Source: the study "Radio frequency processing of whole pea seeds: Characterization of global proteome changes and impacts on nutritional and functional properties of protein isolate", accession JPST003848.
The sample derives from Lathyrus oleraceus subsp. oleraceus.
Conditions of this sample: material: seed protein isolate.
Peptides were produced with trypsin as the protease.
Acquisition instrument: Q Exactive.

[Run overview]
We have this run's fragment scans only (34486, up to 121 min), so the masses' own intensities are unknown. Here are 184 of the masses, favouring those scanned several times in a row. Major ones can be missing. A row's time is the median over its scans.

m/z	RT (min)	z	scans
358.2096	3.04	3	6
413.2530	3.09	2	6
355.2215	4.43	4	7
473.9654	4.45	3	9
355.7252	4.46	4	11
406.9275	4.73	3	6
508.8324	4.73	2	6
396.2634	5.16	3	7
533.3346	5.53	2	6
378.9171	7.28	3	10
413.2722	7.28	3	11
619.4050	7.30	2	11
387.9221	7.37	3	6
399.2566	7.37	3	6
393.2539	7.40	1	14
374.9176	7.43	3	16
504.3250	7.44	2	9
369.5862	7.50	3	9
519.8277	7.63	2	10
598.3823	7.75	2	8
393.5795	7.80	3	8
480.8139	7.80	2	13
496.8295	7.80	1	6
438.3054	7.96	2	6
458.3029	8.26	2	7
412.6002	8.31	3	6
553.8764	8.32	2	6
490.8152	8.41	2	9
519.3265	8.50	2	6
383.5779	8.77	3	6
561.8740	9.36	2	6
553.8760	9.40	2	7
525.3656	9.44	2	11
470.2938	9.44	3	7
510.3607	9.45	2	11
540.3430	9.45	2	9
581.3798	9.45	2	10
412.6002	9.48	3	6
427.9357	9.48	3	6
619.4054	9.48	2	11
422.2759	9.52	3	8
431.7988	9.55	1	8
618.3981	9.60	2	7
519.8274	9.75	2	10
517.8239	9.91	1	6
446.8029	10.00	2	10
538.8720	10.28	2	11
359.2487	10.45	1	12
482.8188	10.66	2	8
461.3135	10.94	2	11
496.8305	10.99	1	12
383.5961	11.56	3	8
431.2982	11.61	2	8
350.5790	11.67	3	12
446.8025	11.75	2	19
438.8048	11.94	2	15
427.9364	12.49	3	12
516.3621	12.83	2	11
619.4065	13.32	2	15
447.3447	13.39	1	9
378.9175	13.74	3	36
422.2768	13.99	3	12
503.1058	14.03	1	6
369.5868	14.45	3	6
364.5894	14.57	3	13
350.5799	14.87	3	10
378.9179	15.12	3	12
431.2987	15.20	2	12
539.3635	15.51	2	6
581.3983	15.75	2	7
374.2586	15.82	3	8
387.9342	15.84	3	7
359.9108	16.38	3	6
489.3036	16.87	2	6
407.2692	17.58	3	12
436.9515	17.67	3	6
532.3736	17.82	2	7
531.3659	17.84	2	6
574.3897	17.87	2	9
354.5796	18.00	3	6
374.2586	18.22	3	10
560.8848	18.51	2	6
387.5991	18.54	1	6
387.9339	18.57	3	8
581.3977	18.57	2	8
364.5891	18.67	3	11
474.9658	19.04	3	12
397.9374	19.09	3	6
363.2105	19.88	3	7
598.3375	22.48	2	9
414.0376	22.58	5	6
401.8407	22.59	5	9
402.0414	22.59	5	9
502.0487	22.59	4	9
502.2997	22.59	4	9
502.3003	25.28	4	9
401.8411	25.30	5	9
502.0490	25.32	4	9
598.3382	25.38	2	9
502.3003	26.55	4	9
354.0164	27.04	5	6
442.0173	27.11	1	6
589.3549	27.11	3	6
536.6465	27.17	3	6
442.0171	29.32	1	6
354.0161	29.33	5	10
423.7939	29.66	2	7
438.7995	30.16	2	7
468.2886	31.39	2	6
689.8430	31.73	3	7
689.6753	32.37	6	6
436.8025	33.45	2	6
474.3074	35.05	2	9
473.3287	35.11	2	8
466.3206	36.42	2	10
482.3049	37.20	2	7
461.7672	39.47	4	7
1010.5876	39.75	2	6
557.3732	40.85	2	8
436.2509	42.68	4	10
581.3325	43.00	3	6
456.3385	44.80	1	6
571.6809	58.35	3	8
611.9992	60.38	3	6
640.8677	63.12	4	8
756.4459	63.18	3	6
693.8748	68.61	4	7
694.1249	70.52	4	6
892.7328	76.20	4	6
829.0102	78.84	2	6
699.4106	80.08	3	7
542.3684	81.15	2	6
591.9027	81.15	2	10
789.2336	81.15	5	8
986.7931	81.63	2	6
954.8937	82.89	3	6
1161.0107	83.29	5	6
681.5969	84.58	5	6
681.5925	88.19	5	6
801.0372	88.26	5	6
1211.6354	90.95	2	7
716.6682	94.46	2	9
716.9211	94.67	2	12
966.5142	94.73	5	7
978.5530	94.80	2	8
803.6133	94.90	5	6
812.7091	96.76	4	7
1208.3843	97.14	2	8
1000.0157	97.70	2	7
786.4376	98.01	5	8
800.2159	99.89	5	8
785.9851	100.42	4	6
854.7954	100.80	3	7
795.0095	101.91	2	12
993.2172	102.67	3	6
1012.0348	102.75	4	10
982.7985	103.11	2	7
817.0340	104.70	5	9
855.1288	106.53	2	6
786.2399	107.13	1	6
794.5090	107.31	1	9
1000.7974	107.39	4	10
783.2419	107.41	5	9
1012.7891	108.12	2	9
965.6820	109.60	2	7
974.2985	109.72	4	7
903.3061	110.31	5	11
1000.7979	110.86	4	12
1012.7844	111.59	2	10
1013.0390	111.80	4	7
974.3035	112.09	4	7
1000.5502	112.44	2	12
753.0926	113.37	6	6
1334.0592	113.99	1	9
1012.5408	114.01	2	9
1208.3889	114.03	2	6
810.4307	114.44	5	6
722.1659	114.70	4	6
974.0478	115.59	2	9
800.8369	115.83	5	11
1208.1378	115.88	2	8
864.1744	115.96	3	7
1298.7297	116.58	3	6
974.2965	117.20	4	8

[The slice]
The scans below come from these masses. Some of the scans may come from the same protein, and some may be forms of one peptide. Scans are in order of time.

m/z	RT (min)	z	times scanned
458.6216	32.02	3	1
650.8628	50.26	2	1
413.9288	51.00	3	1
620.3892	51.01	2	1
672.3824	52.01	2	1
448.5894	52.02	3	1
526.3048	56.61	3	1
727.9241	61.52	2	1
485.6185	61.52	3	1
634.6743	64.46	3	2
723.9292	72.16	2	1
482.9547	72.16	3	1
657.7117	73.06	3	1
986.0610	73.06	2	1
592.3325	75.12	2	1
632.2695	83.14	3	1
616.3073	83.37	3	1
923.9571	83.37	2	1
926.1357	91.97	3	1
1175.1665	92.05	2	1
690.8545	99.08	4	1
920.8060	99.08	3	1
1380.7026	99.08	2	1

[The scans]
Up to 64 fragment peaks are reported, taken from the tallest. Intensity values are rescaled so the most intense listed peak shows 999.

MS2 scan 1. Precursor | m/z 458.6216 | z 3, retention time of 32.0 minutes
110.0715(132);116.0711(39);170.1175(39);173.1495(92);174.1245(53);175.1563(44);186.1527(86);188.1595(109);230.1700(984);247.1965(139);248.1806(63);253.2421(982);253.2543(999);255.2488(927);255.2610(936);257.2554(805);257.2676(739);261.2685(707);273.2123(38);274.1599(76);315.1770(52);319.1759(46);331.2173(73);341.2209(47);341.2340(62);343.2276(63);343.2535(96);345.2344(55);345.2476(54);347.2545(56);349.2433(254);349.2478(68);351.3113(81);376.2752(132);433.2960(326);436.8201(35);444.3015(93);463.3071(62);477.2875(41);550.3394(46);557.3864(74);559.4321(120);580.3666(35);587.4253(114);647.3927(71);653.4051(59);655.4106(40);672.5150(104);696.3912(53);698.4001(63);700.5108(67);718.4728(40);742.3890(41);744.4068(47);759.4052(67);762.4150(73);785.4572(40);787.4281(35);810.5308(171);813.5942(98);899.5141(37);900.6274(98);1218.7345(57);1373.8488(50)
Best hit: [+229.1629]-K[+229.1629]ILSPSDR
ID confidence: good
Also possible: none in contention
Protein: Aminopeptidase (KIW84_051242, A0A9D4WJM1)
Peak labels: 230.17 is tag ion, 559.43 is a1+, 587.43 is b1+, 672.52 is a2+, 700.51 is b2+, 787.43 is y7+, 813.59 is b3+, 900.63 is b4+, 1373.85 is precursor+

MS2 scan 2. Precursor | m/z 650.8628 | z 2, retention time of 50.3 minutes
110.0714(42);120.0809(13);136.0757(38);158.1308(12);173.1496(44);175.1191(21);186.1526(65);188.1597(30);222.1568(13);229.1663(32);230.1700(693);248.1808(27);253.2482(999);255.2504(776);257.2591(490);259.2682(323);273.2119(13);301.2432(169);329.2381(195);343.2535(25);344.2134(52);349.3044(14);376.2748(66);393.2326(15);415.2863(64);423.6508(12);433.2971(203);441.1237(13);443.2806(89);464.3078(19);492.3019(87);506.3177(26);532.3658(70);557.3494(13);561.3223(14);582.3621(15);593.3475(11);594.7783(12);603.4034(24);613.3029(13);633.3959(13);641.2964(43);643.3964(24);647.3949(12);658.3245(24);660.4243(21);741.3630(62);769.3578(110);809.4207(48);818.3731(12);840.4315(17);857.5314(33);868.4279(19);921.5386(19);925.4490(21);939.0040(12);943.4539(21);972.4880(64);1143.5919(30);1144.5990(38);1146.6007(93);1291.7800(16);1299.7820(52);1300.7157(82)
Best hit: [+229.1629]-VYC[+45.9877]QVGK[+229.1629]
ID confidence: good
Also possible: none in contention
Protein: Aminopeptidase (KIW84_051242, A0A9D4WJM1)
Peak labels: 136.08 is imm(Y), 230.17 is tag ion, 301.24 is a1+, 329.24 is b1+, 376.27 is y1+, 415.29 is y2-H2O+, 433.30 is y2+, 441.12 is int YC[+45.9877]Q, 464.31 is a2+, 492.30 is b2+, 532.37 is y3+, 613.30 is a3+, 641.30 is b3+, 643.40 is y4-NH3+, 660.42 is y4+, 741.36 is a4+, 769.36 is b4+, 809.42 is y5+, 840.43 is a5+, 868.43 is b5+, 925.45 is b6+, 972.49 is y6+, 1300.72 is precursor+

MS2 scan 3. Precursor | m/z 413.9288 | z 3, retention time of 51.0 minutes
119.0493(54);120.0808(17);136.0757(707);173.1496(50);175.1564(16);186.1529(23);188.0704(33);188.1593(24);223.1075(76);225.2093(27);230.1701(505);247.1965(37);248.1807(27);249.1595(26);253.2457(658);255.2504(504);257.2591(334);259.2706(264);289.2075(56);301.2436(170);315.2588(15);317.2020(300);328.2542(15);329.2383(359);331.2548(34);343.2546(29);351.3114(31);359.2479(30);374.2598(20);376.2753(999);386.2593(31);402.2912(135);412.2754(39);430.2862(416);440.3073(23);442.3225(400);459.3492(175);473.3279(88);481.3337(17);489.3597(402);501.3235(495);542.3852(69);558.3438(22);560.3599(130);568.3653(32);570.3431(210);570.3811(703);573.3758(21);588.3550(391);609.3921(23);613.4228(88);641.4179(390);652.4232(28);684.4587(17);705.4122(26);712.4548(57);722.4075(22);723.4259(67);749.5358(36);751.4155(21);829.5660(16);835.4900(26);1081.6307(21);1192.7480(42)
Best hit: [+229.1629]-SLASYIK[+229.1629]
ID confidence: firm
Also possible: none in contention
Protein: Aminopeptidase (KIW84_051242, A0A9D4WJM1)
Peak labels: 136.08 is imm(Y), 230.17 is tag ion, 289.21 is a1+, 317.20 is b1+, 359.25 is y1-NH3+, 376.28 is y1+, 402.29 is a2+, 412.28 is b2-H2O+, 430.29 is b2+, 473.33 is a3+, 489.36 is y2+, 501.32 is b3+, 560.36 is a4+, 570.34 is b4-H2O+, 588.36 is b4+, 652.42 is y3+, 723.43 is a5+, 751.42 is b5+

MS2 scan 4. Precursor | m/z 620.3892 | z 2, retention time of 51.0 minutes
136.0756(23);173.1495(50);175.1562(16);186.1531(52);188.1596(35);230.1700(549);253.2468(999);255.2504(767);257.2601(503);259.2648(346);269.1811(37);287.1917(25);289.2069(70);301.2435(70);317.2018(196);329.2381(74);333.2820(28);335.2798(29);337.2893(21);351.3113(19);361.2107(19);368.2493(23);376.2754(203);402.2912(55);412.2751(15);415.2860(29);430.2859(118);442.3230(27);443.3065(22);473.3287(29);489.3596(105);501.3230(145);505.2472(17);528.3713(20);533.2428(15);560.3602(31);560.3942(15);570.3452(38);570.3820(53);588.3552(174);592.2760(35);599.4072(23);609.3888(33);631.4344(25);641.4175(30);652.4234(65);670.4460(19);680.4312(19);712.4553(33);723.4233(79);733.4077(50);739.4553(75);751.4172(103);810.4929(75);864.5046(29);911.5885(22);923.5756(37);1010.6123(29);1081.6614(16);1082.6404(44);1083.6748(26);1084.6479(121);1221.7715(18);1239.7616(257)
Same neutral mass as scan 3, at another charge and at about the same time. The peaks in common include scan 3's b1+, b2+, b3+, b4+, b5+, y1+, y2+ and y3+.
Best hit: [+229.1629]-SLASYIK[+229.1629]
ID confidence: firm
Also possible: none in contention
Protein: Aminopeptidase (KIW84_051242, A0A9D4WJM1)
Peak labels: 136.08 is imm(Y), 230.17 is tag ion, 289.21 is a1+, 317.20 is b1+, 376.28 is y1+, 402.29 is a2+, 412.28 is b2-H2O+, 430.29 is b2+, 473.33 is a3+, 489.36 is y2+, 501.32 is b3+, 560.36 is a4+, 570.35 is b4-H2O+, 588.36 is b4+, 652.42 is y3+, 723.42 is a5+, 733.41 is b5-H2O+, 739.46 is y4+, 751.42 is b5+, 810.49 is y5+, 864.50 is b6+, 923.58 is y6+

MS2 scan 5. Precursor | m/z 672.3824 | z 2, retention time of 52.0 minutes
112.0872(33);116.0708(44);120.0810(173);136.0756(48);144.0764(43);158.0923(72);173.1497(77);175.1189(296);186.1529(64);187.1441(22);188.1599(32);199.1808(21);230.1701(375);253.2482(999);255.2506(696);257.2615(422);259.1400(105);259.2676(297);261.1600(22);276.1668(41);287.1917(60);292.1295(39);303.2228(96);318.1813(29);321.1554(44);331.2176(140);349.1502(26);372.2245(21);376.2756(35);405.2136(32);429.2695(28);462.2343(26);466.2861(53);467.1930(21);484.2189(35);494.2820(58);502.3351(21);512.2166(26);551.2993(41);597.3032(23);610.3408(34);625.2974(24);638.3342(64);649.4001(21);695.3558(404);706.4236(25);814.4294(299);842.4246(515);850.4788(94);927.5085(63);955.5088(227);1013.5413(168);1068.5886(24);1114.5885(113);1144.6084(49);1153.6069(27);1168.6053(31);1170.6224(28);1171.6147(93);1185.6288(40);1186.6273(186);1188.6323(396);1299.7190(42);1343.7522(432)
Best hit: [+229.1629]-TYGSGFLITR
ID confidence: firm
Also possible: none in contention
Protein: Aminopeptidase (KIW84_051242, A0A9D4WJM1)
Peak labels: 112.09 is imm(R-NH3), 120.08 is imm(F), 136.08 is imm(Y), 158.09 is y1-NH3+, 175.12 is y1+, 230.17 is tag ion, 259.14 is y2-NH3+, 276.17 is y2+, 292.13 is int SGF, 303.22 is a1+, 318.18 is int GFL, 331.22 is b1+, 349.15 is int GSGF, 372.22 is y3-NH3+, 405.21 is int SGFL, 466.29 is a2+, 494.28 is b2+, 502.34 is y4+, 551.30 is b3+, 610.34 is a4+, 638.33 is b4+, 649.40 is y5+, 695.36 is b5+, 706.42 is y6+, 814.43 is a6+, 842.42 is b6+, 850.48 is y8+, 927.51 is a7+, 955.51 is b7+, 1013.54 is y9+, 1068.59 is b8+, 1343.75 is precursor+

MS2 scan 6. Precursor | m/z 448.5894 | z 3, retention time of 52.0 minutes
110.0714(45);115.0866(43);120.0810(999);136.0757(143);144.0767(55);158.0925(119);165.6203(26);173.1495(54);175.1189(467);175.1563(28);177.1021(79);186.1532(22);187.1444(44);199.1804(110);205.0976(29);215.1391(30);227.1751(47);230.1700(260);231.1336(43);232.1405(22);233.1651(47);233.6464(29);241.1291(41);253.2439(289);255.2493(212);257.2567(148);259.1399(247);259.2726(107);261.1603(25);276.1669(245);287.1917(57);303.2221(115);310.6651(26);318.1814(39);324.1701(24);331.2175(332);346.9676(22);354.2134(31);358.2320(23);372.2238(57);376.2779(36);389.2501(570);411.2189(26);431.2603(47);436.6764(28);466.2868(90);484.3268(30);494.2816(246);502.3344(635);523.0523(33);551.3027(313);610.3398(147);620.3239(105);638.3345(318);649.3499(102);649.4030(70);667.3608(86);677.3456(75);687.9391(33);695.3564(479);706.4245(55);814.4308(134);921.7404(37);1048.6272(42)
Same neutral mass as scan 5, in a different charge state and at about the same time. The peaks in common include scan 5's b3+, b4+, b5+, y1+, y2+, y4+, y5+ and y6+.
Best hit: [+229.1629]-TYGSGFLITR
ID confidence: firm
Also possible: none in contention
Protein: Aminopeptidase (KIW84_051242, A0A9D4WJM1)
Peak labels: 120.08 is imm(F), 136.08 is imm(Y), 158.09 is y1-NH3+, 175.12 is y1+, 177.10 is int GF-CO, 187.14 is int IT-CO, 199.18 is int LI-CO, 205.10 is int GF, 215.14 is int IT, 227.18 is int LI, 230.17 is tag ion, 233.17 is int FL-CO, 259.14 is y2-NH3+, 261.16 is int FL, 276.17 is y2+, 303.22 is a1+, 318.18 is int GFL, 331.22 is b1+, 372.22 is y3-NH3+, 389.25 is y3+, 466.29 is a2+, 484.33 is y4-H2O+, 494.28 is b2+, 502.33 is y4+, 551.30 is b3+, 610.34 is a4+, 620.32 is b4-H2O+, 638.33 is b4+, 649.40 is y5+, 667.36 is a5+, 677.35 is b5-H2O+, 695.36 is b5+, 706.42 is y6+

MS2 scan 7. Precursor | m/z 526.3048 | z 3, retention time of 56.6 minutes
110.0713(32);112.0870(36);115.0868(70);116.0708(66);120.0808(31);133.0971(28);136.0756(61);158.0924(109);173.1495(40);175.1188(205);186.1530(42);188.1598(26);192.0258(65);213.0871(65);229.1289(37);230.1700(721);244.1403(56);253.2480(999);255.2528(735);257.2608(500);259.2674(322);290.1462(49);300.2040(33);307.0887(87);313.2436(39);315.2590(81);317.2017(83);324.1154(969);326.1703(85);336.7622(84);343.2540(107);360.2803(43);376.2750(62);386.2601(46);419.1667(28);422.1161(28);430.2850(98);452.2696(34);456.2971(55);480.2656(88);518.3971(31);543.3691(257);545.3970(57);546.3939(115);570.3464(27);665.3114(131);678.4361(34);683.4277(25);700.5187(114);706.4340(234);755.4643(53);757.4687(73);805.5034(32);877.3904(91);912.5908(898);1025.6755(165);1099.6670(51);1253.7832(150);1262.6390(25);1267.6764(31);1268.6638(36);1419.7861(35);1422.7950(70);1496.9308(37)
Best hit: [+229.1629]-LK[+229.1629]PDLIDC[+45.9877]R
ID confidence: good
Also possible: none in contention
Protein: Aminopeptidase (KIW84_051242, A0A9D4WJM1)
Peak labels: 112.09 is imm(R-NH3), 158.09 is y1-NH3+, 175.12 is y1+, 230.17 is tag ion, 307.09 is y2-NH3+, 315.26 is a1+, 324.12 is y2+, 326.17 is int PDL, 343.25 is b1+, 422.12 is y3-NH3+, 570.35 is int K[+229.1629]PD, 665.31 is y5+, 683.43 is int K[+229.1629]PDL, 700.52 is b2+, 877.39 is y7+, 912.59 is b4+, 1025.68 is b5+, 1253.78 is b7+

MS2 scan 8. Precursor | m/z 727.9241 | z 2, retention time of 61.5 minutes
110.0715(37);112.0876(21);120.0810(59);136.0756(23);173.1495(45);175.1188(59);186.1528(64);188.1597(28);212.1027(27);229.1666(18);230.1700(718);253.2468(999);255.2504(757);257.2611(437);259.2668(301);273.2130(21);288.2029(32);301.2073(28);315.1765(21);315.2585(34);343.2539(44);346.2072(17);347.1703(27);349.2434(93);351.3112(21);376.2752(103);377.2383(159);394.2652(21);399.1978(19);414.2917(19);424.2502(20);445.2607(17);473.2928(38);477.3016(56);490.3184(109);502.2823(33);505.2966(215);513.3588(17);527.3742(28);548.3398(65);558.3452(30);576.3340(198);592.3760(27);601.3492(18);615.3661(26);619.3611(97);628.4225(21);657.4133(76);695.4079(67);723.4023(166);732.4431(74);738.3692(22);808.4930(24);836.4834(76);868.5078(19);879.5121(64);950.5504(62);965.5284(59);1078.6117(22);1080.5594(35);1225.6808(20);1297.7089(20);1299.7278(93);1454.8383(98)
Best hit: [+229.1629]-FQAFLENK[+229.1629]
ID confidence: firm
Also possible: none in contention
Protein: Aminopeptidase (KIW84_051242, A0A9D4WJM1)
Peak labels: 120.08 is imm(F), 230.17 is tag ion, 347.17 is int QAF, 349.24 is a1+, 376.28 is y1+, 377.24 is b1+, 473.29 is y2-NH3+, 477.30 is a2+, 490.32 is y2+, 505.30 is b2+, 548.34 is a3+, 576.33 is b3+, 601.35 is y3-H2O+, 619.36 is y3+, 695.41 is a4+, 723.40 is b4+, 732.44 is y4+, 808.49 is a5+, 836.48 is b5+, 879.51 is y5+, 950.55 is y6+, 965.53 is b6+, 1078.61 is y7+, 1454.84 is precursor+

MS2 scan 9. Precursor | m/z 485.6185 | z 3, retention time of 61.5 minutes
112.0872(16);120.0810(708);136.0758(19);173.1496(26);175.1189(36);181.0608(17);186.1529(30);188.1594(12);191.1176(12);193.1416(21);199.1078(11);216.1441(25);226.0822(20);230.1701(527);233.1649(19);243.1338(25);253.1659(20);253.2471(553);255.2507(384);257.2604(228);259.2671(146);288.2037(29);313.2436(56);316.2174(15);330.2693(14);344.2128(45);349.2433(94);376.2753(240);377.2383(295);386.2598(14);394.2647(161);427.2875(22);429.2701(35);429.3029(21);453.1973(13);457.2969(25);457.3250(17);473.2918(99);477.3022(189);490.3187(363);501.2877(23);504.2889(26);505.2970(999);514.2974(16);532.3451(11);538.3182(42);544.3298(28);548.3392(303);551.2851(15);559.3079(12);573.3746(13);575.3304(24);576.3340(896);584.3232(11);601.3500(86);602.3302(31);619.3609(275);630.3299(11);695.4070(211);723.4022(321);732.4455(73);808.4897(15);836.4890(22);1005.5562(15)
The same neutral mass as scan 8, at another charge and at about the same time. The peaks in common include that scan's b2+, b3+, b4+, b5+, y1+, y2+, y3+ and y4+.
Best hit: [+229.1629]-FQAFLENK[+229.1629]
ID confidence: firm
Also possible: none in contention
Protein: Aminopeptidase (KIW84_051242, A0A9D4WJM1)
Peak labels: 120.08 is imm(F), 230.17 is tag ion, 243.13 is int LE, 349.24 is a1+, 376.28 is y1+, 377.24 is b1+, 473.29 is y2-NH3+, 477.30 is a2+, 490.32 is y2+, 505.30 is b2+, 548.34 is a3+, 559.31 is b3-NH3+, 576.33 is b3+, 601.35 is y3-H2O+, 602.33 is y3-NH3+, 619.36 is y3+, 695.41 is a4+, 723.40 is b4+, 732.45 is y4+, 808.49 is a5+, 836.49 is b5+

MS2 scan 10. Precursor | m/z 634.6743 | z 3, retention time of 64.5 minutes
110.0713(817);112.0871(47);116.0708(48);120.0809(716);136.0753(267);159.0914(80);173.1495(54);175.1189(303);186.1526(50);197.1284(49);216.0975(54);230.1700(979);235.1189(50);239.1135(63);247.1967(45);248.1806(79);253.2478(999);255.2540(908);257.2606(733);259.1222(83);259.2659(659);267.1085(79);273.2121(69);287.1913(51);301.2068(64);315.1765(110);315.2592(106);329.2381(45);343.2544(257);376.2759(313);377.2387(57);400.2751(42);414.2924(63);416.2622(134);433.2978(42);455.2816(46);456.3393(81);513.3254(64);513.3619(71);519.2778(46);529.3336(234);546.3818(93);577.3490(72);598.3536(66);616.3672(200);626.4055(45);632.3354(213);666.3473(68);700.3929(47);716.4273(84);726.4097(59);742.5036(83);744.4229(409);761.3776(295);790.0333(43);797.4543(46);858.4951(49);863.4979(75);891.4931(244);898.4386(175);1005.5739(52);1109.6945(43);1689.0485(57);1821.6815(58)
Best hit: [+229.1629]-IWSQFLHESEAGLR
ID confidence: firm
Also possible: none in contention
Protein: Aminopeptidase (KIW84_051242, A0A9D4WJM1)
Peak labels: 110.07 is imm(H), 112.09 is imm(R-NH3), 120.08 is imm(F), 159.09 is imm(W), 175.12 is y1+, 230.17 is tag ion, 315.26 is a1+, 343.25 is b1+, 416.26 is y4+, 529.33 is b2+, 598.35 is b3-H2O+, 616.37 is b3+, 632.34 is y6+, 716.43 is a4+, 726.41 is b4-H2O+, 744.42 is b4+, 761.38 is y7+, 863.50 is a5+, 891.49 is b5+, 898.44 is y8+

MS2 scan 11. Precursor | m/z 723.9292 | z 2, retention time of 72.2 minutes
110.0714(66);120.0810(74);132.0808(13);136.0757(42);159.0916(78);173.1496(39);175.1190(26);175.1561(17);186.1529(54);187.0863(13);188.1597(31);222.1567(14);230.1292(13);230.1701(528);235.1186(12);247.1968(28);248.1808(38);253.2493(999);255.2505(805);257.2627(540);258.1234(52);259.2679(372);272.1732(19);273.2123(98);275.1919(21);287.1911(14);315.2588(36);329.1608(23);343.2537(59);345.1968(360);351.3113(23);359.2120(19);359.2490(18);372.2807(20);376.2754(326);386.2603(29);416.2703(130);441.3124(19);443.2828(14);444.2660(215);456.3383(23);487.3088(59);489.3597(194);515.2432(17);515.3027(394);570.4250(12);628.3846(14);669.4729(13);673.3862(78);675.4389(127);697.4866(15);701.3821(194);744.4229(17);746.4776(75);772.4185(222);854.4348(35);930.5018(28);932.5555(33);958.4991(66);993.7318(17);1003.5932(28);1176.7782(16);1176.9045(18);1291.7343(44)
Best hit: [+229.1629]-DVAWAWLK[+229.1629]
ID confidence: firm
Also possible: none in contention
Protein: Aminopeptidase (KIW84_051242, A0A9D4WJM1)
Peak labels: 159.09 is imm(W), 230.17 is tag ion, 329.16 is int AWA, 345.20 is b1+, 359.25 is y1-NH3+, 376.28 is y1+, 416.27 is a2+, 444.27 is b2+, 487.31 is a3+, 489.36 is y2+, 515.24 is int AWAW, 515.30 is b3+, 673.39 is a4+, 675.44 is y3+, 701.38 is b4+, 744.42 is a5+, 746.48 is y4+, 772.42 is b5+, 930.50 is a6+, 932.56 is y5+, 958.50 is b6+, 1003.59 is y6+

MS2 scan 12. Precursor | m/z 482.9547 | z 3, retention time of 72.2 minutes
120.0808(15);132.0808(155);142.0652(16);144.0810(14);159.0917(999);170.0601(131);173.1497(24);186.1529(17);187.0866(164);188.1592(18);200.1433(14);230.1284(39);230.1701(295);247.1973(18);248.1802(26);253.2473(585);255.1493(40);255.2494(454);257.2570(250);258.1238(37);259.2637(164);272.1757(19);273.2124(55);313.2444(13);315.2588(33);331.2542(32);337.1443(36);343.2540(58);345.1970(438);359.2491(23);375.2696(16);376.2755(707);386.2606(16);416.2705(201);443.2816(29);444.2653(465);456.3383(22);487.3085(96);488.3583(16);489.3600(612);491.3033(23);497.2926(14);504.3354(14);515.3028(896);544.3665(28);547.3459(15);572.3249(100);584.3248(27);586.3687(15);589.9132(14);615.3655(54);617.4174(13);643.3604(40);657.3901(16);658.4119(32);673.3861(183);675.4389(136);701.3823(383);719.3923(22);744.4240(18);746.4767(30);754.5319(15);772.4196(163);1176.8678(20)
The same neutral mass as scan 11, at another charge and at about the same time. Recurring here: that scan's b2+, b3+, b4+, b5+, y1+, y2+, y3+ and y4+.
Best hit: [+229.1629]-DVAWAWLK[+229.1629]
ID confidence: firm
Also possible: none in contention
Protein: Aminopeptidase (KIW84_051242, A0A9D4WJM1)
Peak labels: 159.09 is imm(W), 230.13 is int AW-CO, 230.17 is tag ion, 258.12 is int AW, 345.20 is b1+, 359.25 is y1-NH3+, 376.28 is y1+, 416.27 is a2+, 444.27 is b2+, 487.31 is a3+, 489.36 is y2+, 497.29 is b3-H2O+, 515.30 is b3+, 658.41 is y3-NH3+, 673.39 is a4+, 675.44 is y3+, 701.38 is b4+, 744.42 is a5+, 746.48 is y4+, 772.42 is b5+

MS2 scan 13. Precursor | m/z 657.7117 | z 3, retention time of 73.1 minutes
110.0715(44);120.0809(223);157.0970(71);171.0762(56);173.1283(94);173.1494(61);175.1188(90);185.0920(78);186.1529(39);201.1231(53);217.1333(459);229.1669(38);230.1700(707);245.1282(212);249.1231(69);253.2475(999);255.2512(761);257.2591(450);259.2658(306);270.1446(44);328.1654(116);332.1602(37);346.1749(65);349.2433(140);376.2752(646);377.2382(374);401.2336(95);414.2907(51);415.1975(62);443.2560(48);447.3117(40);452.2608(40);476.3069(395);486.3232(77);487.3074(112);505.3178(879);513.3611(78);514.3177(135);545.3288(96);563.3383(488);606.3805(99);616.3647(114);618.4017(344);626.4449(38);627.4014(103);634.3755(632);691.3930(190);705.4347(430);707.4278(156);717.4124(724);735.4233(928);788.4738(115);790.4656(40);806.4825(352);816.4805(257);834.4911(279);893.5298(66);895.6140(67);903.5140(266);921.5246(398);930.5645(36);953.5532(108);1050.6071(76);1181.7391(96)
Best hit: [+229.1629]-FVSATVSPFTSLEK[+229.1629]
ID confidence: firm
Also possible: none in contention
Protein: Aminopeptidase (KIW84_051242, A0A9D4WJM1)
Peak labels: 120.08 is imm(F), 157.10 is int SP-CO, 173.13 is int TV-CO, 185.09 is int SP, 201.12 is int TV, 217.13 is int PF-CO, 230.17 is tag ion, 245.13 is int PF, 249.12 is int FT, 328.17 is int PFT-H2O, 332.16 is int SPF, 346.17 is int PFT, 349.24 is a1+, 376.28 is y1+, 377.24 is b1+, 476.31 is b2+, 487.31 is y2-H2O+, 505.32 is y2+, 545.33 is b3-H2O+, 563.34 is b3+, 606.38 is a4+, 616.36 is b4-H2O+, 618.40 is y3+, 634.38 is b4+, 705.43 is y4+, 707.43 is a5+, 717.41 is b5-H2O+, 735.42 is b5+, 788.47 is y5-H2O+, 806.48 is y5+, 816.48 is b6-H2O+, 834.49 is b6+, 893.53 is a7+, 903.51 is b7-H2O+, 921.52 is b7+, 953.55 is y6+, 1050.61 is y7+

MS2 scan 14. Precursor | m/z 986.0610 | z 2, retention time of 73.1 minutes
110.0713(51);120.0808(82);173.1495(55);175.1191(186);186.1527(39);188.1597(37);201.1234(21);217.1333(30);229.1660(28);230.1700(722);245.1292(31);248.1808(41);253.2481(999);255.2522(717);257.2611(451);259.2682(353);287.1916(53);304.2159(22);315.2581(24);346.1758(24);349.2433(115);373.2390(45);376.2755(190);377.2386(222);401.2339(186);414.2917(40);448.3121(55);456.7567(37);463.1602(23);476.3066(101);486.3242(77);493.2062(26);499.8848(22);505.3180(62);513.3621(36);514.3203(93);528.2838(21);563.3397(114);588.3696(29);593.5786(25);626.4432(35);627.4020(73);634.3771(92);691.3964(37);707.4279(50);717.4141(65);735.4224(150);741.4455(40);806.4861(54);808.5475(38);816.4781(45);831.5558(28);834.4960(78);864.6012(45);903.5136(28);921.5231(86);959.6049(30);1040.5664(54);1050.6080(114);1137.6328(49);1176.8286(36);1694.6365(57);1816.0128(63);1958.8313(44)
Same neutral mass as scan 13, at another charge and at about the same time. Shared peaks include that scan's b4+, b5+, b6+, b7+, y1+, y2+, y5+ and y7+.
Best hit: [+229.1629]-FVSATVSPFTSLEK[+229.1629]
ID confidence: firm
Also possible: none in contention
Protein: Aminopeptidase (KIW84_051242, A0A9D4WJM1)
Peak labels: 120.08 is imm(F), 230.17 is tag ion, 346.18 is int PFT, 349.24 is a1+, 376.28 is y1+, 377.24 is b1+, 448.31 is a2+, 476.31 is b2+, 505.32 is y2+, 563.34 is b3+, 634.38 is b4+, 707.43 is a5+, 717.41 is b5-H2O+, 735.42 is b5+, 806.49 is y5+, 816.48 is b6-H2O+, 834.50 is b6+, 903.51 is b7-H2O+, 921.52 is b7+, 1050.61 is y7+, 1137.63 is y8+

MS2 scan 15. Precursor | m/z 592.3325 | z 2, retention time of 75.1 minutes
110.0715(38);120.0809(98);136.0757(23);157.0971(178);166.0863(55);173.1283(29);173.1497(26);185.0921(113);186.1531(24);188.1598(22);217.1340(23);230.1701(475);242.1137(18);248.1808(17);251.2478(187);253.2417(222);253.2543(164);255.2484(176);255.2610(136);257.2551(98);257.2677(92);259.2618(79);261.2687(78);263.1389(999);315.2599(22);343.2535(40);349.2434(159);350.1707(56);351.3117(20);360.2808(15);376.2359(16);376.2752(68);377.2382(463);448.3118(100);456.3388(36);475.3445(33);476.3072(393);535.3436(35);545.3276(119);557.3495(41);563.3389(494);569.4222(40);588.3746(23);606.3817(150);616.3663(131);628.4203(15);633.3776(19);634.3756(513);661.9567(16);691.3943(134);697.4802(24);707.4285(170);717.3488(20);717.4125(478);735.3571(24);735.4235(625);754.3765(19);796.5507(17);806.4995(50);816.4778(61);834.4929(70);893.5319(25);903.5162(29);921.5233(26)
Relative to scan 14, this peptide measures about 787.46 Da lighter. The peaks in common include that scan's b1+, b2+, b3+, b4+, b5+, b6+ and b7+. Moved by the same mass: scan 14's y8+ to 350.17 (y3+ here).
Best hit: [+229.1629]-FVSATVSPF
ID confidence: firm
Also possible: none in contention
Protein: Aminopeptidase (KIW84_051242, A0A9D4WJM1)
Peak labels: 120.08 is imm(F), 157.10 is int SP-CO, 166.09 is y1+, 185.09 is int SP, 230.17 is tag ion, 263.14 is y2+, 349.24 is a1+, 350.17 is y3+, 377.24 is b1+, 448.31 is a2+, 476.31 is b2+, 535.34 is a3+, 545.33 is b3-H2O+, 563.34 is b3+, 606.38 is a4+, 616.37 is b4-H2O+, 634.38 is b4+, 707.43 is a5+, 717.41 is b5-H2O+, 735.42 is b5+, 806.50 is a6+, 816.48 is b6-H2O+, 834.49 is b6+, 893.53 is a7+, 903.52 is b7-H2O+, 921.52 is b7+

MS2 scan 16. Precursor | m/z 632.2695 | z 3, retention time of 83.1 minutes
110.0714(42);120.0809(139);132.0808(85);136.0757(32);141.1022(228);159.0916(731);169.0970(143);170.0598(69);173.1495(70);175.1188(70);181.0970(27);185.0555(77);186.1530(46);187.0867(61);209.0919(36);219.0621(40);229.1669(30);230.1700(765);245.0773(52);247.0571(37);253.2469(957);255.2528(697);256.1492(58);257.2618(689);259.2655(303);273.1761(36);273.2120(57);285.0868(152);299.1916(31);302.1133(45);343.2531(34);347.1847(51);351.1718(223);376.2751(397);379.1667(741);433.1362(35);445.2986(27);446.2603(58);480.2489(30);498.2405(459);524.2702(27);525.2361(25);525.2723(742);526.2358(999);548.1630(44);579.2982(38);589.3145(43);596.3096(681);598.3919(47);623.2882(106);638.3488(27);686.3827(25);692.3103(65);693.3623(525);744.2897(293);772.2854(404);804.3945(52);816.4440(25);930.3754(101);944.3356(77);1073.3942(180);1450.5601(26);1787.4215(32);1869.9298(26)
Best hit: [+229.1629]-C[+45.9877]FPC[+45.9877]WDEPAC[+45.9877]K[+229.1629]
ID confidence: good
Also possible: none in contention
Protein: Aminopeptidase (KIW84_051242, A0A9D4WJM1)
Peak labels: 120.08 is imm(F), 141.10 is int PA-CO, 159.09 is imm(W), 169.10 is int PA, 219.06 is int PC[+45.9877]-CO, 230.17 is tag ion, 245.08 is int DE, 247.06 is int PC[+45.9877], 302.11 is int WD, 347.18 is y4++, 351.17 is a1+, 376.28 is y1+, 379.17 is b1+, 433.14 is int PC[+45.9877]W, 498.24 is a2+, 525.27 is y2+, 526.24 is b2+, 548.16 is int PC[+45.9877]WD, 596.31 is y3+, 623.29 is b3+, 693.36 is y4+, 744.29 is a4+, 772.29 is b4+, 804.39 is y5-H2O+, 1073.39 is b6+

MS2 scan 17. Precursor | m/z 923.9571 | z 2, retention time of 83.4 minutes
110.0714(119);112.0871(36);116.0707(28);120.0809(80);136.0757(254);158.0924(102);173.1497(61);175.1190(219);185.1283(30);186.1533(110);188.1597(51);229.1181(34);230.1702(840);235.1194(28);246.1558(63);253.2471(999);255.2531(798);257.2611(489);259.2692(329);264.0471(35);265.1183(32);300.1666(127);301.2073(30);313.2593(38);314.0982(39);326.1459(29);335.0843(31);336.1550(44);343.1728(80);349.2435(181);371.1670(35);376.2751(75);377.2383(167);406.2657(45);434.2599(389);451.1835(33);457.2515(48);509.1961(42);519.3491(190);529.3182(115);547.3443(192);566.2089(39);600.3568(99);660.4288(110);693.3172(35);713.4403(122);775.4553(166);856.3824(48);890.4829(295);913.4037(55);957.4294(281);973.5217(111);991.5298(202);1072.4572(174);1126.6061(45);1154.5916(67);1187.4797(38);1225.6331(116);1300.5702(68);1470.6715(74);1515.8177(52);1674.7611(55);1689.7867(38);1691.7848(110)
Best hit: [+229.1629]-FGILDDTYALC[+45.9877]NAR
ID confidence: good
Also possible: none in contention
Protein: Aminopeptidase (KIW84_051242, A0A9D4WJM1)
Peak labels: 112.09 is imm(R-NH3), 120.08 is imm(F), 136.08 is imm(Y), 158.09 is y1-NH3+, 175.12 is y1+, 185.13 is int AL, 229.12 is int LD, 230.17 is tag ion, 246.16 is y2+, 264.05 is int C[+45.9877]N, 265.12 is int TY, 335.08 is int C[+45.9877]NA, 336.16 is int TYA, 343.17 is y3-NH3+, 349.24 is a1+, 377.24 is b1+, 406.27 is a2+, 434.26 is b2+, 451.18 is int DTYA, 509.20 is y4+, 519.35 is a3+, 547.34 is b3+, 660.43 is b4+, 693.32 is y6+, 775.46 is b5+, 856.38 is y7+, 890.48 is b6+, 957.43 is y8+, 973.52 is b7-H2O+, 991.53 is b7+, 1072.46 is y9+, 1126.61 is a8+, 1154.59 is b8+, 1187.48 is y10+, 1225.63 is b9+, 1300.57 is y11+, 1470.67 is y13+

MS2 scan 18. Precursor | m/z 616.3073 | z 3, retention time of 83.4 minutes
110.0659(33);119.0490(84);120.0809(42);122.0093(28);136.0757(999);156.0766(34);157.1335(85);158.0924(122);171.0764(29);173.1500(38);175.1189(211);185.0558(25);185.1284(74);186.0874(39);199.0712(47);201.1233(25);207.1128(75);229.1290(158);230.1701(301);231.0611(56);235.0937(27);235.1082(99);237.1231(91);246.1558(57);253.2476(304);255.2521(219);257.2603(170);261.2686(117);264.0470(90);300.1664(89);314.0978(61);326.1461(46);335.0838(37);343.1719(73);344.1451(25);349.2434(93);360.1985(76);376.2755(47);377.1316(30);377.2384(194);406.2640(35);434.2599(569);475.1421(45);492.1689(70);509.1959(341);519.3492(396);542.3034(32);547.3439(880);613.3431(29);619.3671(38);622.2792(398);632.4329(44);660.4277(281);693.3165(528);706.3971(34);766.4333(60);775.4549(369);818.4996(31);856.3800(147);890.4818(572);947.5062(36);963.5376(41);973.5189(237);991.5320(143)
The same neutral mass as scan 17, at another charge and at about the same time. The peaks in common include scan 17's b5+, b6+, b7+, y1+, y2+, y4+, y6+ and y7+.
Best hit: [+229.1629]-FGILDDTYALC[+45.9877]NAR
ID confidence: good
Also possible: none in contention
Protein: Aminopeptidase (KIW84_051242, A0A9D4WJM1)
Peak labels: 120.08 is imm(F), 136.08 is imm(Y), 157.13 is int AL-CO, 158.09 is y1-NH3+, 175.12 is y1+, 185.13 is int AL, 186.09 is int NA, 207.11 is int YA-CO, 229.13 is y2-NH3+, 230.17 is tag ion, 231.06 is int DD, 235.11 is int YA, 246.16 is y2+, 264.05 is int C[+45.9877]N, 335.08 is int C[+45.9877]NA, 343.17 is y3-NH3+, 344.15 is int LDD, 349.24 is a1+, 360.20 is y3+, 377.13 is int LC[+45.9877]N, 377.24 is b1+, 406.26 is a2+, 434.26 is b2+, 492.17 is y4-NH3+, 509.20 is y4+, 519.35 is a3+, 547.34 is b3+, 622.28 is y5+, 632.43 is a4+, 660.43 is b4+, 693.32 is y6+, 775.45 is b5+, 856.38 is y7+, 890.48 is b6+, 963.54 is a7+, 973.52 is b7-H2O+, 991.53 is b7+

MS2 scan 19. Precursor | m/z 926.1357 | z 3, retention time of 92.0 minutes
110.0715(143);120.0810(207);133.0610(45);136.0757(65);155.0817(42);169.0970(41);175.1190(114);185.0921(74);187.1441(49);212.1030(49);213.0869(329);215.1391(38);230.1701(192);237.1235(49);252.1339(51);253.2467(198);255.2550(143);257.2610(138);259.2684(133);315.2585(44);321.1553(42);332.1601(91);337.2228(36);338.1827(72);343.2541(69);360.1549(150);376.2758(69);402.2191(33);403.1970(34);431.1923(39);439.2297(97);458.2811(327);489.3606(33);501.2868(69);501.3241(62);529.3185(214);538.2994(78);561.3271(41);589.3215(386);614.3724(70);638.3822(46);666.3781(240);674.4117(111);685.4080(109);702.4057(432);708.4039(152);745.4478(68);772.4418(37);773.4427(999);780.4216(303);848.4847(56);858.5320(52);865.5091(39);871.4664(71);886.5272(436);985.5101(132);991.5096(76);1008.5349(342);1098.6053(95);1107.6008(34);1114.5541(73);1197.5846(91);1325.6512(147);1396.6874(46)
Best hit: [+229.1629]-LDMIAIPDFAAGAM[+15.9949]ENYGLVTYR
ID confidence: firm
Also possible: none in contention
Protein: Aminopeptidase (KIW84_051242, A0A9D4WJM1)
Peak labels: 120.08 is imm(F), 136.08 is imm(Y), 175.12 is y1+, 185.09 is int PD-CO, 213.09 is int PD, 230.17 is tag ion, 315.26 is a1+, 321.16 is y2-NH3+, 338.18 is y2+, 343.25 is b1+, 360.15 is int PDF, 431.19 is int DMIA, 439.23 is y3+, 458.28 is b2+, 538.30 is y4+, 561.33 is a3+, 589.32 is b3+, 674.41 is a4+, 702.41 is b4+, 708.40 is y6+, 745.45 is a5+, 773.44 is b5+, 858.53 is a6+, 871.47 is y7+, 886.53 is b6+, 985.51 is y8+, 1098.61 is b8+, 1114.55 is y9+, 1197.58 is y10-CH4SO+, 1325.65 is y12-CH4SO+, 1396.69 is y13-CH4SO+

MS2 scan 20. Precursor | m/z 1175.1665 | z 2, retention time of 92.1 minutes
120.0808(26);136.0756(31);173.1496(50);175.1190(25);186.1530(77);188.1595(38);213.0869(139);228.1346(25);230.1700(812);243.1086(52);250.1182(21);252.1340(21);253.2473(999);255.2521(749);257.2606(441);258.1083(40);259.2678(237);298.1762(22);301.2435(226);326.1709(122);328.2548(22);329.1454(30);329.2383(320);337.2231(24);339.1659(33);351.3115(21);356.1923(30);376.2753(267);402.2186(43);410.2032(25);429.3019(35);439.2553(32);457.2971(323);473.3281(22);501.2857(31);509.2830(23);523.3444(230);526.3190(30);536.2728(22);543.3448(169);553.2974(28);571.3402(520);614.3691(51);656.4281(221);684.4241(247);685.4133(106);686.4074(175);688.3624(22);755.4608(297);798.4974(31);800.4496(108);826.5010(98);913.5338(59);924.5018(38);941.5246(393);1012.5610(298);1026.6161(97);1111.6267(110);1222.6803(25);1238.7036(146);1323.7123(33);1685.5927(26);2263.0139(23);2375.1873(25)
Best hit: [+229.1629]-VQNIAADAVPDLLNYFK[+229.1629]
ID confidence: firm
Also possible: none in contention
Protein: Aminopeptidase (KIW84_051242, A0A9D4WJM1)
Peak labels: 120.08 is imm(F), 136.08 is imm(Y), 213.09 is int PD, 228.13 is int NI, 230.17 is tag ion, 243.11 is int QN, 258.11 is int AAD, 301.24 is a1+, 326.17 is int PDL, 329.15 is int AADA, 329.24 is b1+, 356.19 is int QNI, 376.28 is y1+, 429.30 is a2+, 439.26 is int PDLL, 457.30 is b2+, 523.34 is y2+, 543.34 is a3+, 553.30 is int PDLLN, 571.34 is b3+, 656.43 is a4+, 684.42 is b4+, 686.41 is y3+, 755.46 is b5+, 798.50 is a6+, 800.45 is y4+, 826.50 is b6+, 913.53 is y5+, 924.50 is b7-NH3+, 941.52 is b7+, 1012.56 is b8+, 1026.62 is y6+, 1111.63 is b9+, 1238.70 is y8+, 1323.71 is b11+

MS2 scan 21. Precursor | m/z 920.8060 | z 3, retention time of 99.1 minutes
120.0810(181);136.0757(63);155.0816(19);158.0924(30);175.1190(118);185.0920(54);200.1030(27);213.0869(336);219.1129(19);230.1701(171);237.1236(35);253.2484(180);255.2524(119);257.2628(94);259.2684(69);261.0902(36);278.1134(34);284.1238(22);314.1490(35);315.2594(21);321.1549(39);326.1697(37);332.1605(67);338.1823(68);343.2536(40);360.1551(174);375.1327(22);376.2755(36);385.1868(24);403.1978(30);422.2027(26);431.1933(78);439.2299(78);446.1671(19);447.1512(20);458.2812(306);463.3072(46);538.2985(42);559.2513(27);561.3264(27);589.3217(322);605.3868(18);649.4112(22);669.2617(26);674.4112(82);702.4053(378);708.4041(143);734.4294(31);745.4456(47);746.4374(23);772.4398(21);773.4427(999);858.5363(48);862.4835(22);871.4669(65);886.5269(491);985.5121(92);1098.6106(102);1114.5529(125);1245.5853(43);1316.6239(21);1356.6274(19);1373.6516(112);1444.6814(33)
Against scan 19, the neutral mass is about 15.99 Da lighter. Shared peaks include scan 19's y1+, y2+, y3+, y4+, y6+, y7+, y8+ and y9+.
Best hit: [+229.1629]-LDMIAIPDFAAGAMENYGLVTYR
ID confidence: firm
Also possible: none in contention
Protein: Aminopeptidase (KIW84_051242, A0A9D4WJM1)
Peak labels: 120.08 is imm(F), 136.08 is imm(Y), 158.09 is y1-NH3+, 175.12 is y1+, 185.09 is int PD-CO, 200.10 is int AAG, 213.09 is int PD, 219.11 is int FA, 230.17 is tag ion, 261.09 is int ME, 278.11 is int NY, 315.26 is a1+, 321.15 is y2-NH3+, 326.17 is int IPD, 338.18 is y2+, 343.25 is b1+, 360.16 is int PDF, 375.13 is int MEN, 422.20 is y3-NH3+, 431.19 is int DMIA, 439.23 is y3+, 446.17 is int AMEN, 458.28 is b2+, 538.30 is y4+, 559.25 is int PDFAAG, 561.33 is a3+, 589.32 is b3+, 674.41 is a4+, 702.41 is b4+, 708.40 is y6+, 745.45 is a5+, 773.44 is b5+, 858.54 is a6+, 871.47 is y7+, 886.53 is b6+, 985.51 is y8+, 1098.61 is b8+, 1114.55 is y9+, 1245.59 is y10+, 1316.62 is y11+, 1356.63 is y12-NH3+, 1373.65 is y12+, 1444.68 is y13+

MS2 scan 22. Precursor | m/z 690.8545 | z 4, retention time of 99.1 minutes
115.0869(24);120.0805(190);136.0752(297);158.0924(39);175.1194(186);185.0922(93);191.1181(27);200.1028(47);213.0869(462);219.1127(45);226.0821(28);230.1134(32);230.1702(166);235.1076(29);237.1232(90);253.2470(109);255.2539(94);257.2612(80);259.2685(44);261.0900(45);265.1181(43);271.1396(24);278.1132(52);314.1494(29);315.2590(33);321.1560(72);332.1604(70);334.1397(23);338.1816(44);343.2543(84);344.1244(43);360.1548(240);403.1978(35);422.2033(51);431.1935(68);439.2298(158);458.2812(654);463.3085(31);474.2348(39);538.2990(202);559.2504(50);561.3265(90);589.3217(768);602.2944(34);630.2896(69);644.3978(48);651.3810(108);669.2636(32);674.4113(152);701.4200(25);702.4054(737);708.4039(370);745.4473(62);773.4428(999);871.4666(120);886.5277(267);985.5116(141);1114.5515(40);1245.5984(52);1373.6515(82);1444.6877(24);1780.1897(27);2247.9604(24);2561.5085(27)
The same neutral mass as scan 21, at another charge and at about the same time. Recurring here: that scan's y4+, y6+, y7+, y8+, y9+, y10+, y12+ and y13+.
Best hit: [+229.1629]-LDMIAIPDFAAGAMENYGLVTYR
ID confidence: firm
Also possible: none in contention
Protein: Aminopeptidase (KIW84_051242, A0A9D4WJM1)
Peak labels: 120.08 is imm(F), 136.08 is imm(Y), 158.09 is y1-NH3+, 175.12 is y1+, 185.09 is int PD-CO, 191.12 is int FA-CO, 200.10 is int AAG, 213.09 is int PD, 219.11 is int FA, 230.17 is tag ion, 237.12 is int TY-CO, 261.09 is int ME, 265.12 is int TY, 271.14 is int AAGA, 278.11 is int NY, 315.26 is a1+, 321.16 is y2-NH3+, 334.14 is int DFA, 338.18 is y2+, 343.25 is b1+, 360.15 is int PDF, 422.20 is y3-NH3+, 431.19 is int DMIA, 439.23 is y3+, 458.28 is b2+, 538.30 is y4+, 559.25 is int PDFAAG, 561.33 is a3+, 589.32 is b3+, 651.38 is y5+, 674.41 is a4+, 702.41 is b4+, 708.40 is y6+, 745.45 is a5+, 773.44 is b5+, 871.47 is y7+, 886.53 is b6+, 985.51 is y8+, 1114.55 is y9+, 1245.60 is y10+, 1373.65 is y12+, 1444.69 is y13+

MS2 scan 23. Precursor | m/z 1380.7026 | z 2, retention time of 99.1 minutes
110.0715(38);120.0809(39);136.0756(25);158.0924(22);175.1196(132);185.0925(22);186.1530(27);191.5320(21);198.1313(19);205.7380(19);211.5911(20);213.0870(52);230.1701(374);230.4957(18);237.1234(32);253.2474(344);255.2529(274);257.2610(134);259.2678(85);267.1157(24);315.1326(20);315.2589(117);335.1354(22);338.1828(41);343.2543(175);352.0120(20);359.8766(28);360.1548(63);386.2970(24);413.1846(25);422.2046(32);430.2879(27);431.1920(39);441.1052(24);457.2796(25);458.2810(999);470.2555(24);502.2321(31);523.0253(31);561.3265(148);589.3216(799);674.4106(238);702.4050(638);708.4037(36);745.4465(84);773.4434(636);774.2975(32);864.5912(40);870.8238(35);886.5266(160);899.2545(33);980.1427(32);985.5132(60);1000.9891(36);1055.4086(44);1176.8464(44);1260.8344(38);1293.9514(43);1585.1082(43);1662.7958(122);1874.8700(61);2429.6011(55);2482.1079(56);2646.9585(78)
Same neutral mass as scan 22, in a different charge state and at about the same time. The peaks in common include scan 22's b3+, b4+, b5+, b6+, y1+, y2+, y6+ and y8+.
Best hit: [+229.1629]-LDMIAIPDFAAGAMENYGLVTYR
ID confidence: firm
Also possible: none in contention
Protein: Aminopeptidase (KIW84_051242, A0A9D4WJM1)
Peak labels: 120.08 is imm(F), 136.08 is imm(Y), 158.09 is y1-NH3+, 175.12 is y1+, 185.09 is int PD-CO, 213.09 is int PD, 230.17 is tag ion, 315.26 is a1+, 335.14 is int NYG, 338.18 is y2+, 343.25 is b1+, 360.15 is int PDF, 422.20 is y3-NH3+, 430.29 is a2+, 431.19 is int PDFA, 458.28 is b2+, 502.23 is int PDFAA, 561.33 is a3+, 589.32 is b3+, 674.41 is a4+, 702.41 is b4+, 708.40 is y6+, 745.45 is a5+, 773.44 is b5+, 886.53 is b6+, 985.51 is y8+, 1662.80 is y15+, 1874.87 is y17+

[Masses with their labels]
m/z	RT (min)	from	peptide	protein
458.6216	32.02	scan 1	[+229.1629]-K[+229.1629]ILSPSDR	Aminopeptidase (A0A9D4WJM1)
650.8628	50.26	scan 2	[+229.1629]-VYC[+45.9877]QVGK[+229.1629]	Aminopeptidase (A0A9D4WJM1)
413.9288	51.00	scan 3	[+229.1629]-SLASYIK[+229.1629]	Aminopeptidase (A0A9D4WJM1)
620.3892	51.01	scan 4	[+229.1629]-SLASYIK[+229.1629]	Aminopeptidase (A0A9D4WJM1)
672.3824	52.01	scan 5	[+229.1629]-TYGSGFLITR	Aminopeptidase (A0A9D4WJM1)
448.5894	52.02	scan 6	[+229.1629]-TYGSGFLITR	Aminopeptidase (A0A9D4WJM1)
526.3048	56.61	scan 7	[+229.1629]-LK[+229.1629]PDLIDC[+45.9877]R	Aminopeptidase (A0A9D4WJM1)
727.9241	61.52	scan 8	[+229.1629]-FQAFLENK[+229.1629]	Aminopeptidase (A0A9D4WJM1)
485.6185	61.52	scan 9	[+229.1629]-FQAFLENK[+229.1629]	Aminopeptidase (A0A9D4WJM1)
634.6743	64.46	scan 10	[+229.1629]-IWSQFLHESEAGLR	Aminopeptidase (A0A9D4WJM1)
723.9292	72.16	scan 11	[+229.1629]-DVAWAWLK[+229.1629]	Aminopeptidase (A0A9D4WJM1)
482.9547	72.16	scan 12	[+229.1629]-DVAWAWLK[+229.1629]	Aminopeptidase (A0A9D4WJM1)
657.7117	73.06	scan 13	[+229.1629]-FVSATVSPFTSLEK[+229.1629]	Aminopeptidase (A0A9D4WJM1)
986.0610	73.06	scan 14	[+229.1629]-FVSATVSPFTSLEK[+229.1629]	Aminopeptidase (A0A9D4WJM1)
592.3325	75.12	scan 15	[+229.1629]-FVSATVSPF	Aminopeptidase (A0A9D4WJM1)
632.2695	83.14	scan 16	[+229.1629]-C[+45.9877]FPC[+45.9877]WDEPAC[+45.9877]K[+229.1629]	Aminopeptidase (A0A9D4WJM1)
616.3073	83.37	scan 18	[+229.1629]-FGILDDTYALC[+45.9877]NAR	Aminopeptidase (A0A9D4WJM1)
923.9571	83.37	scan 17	[+229.1629]-FGILDDTYALC[+45.9877]NAR	Aminopeptidase (A0A9D4WJM1)
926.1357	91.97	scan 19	[+229.1629]-LDMIAIPDFAAGAM[+15.9949]ENYGLVTYR	Aminopeptidase (A0A9D4WJM1)
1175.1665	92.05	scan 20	[+229.1629]-VQNIAADAVPDLLNYFK[+229.1629]	Aminopeptidase (A0A9D4WJM1)
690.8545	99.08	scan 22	[+229.1629]-LDMIAIPDFAAGAMENYGLVTYR	Aminopeptidase (A0A9D4WJM1)
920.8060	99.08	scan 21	[+229.1629]-LDMIAIPDFAAGAMENYGLVTYR	Aminopeptidase (A0A9D4WJM1)
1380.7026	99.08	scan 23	[+229.1629]-LDMIAIPDFAAGAMENYGLVTYR	Aminopeptidase (A0A9D4WJM1)

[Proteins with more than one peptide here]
- Scans 1, 2, 3, 4, 5, 6, 7, 8, 9, 10, 11, 12, 13, 14, 15, 16, 17, 18, 19, 20, 21, 22 and 23: 14 peptides of Aminopeptidase (KIW84_051242, A0A9D4WJM1). These scans cover residues 75-83, 197-207, 275-281, 312-334, 402-415, 466-472, 612-633, 666-682, 735-742, 832-839 and 848-871 of its 926 residues.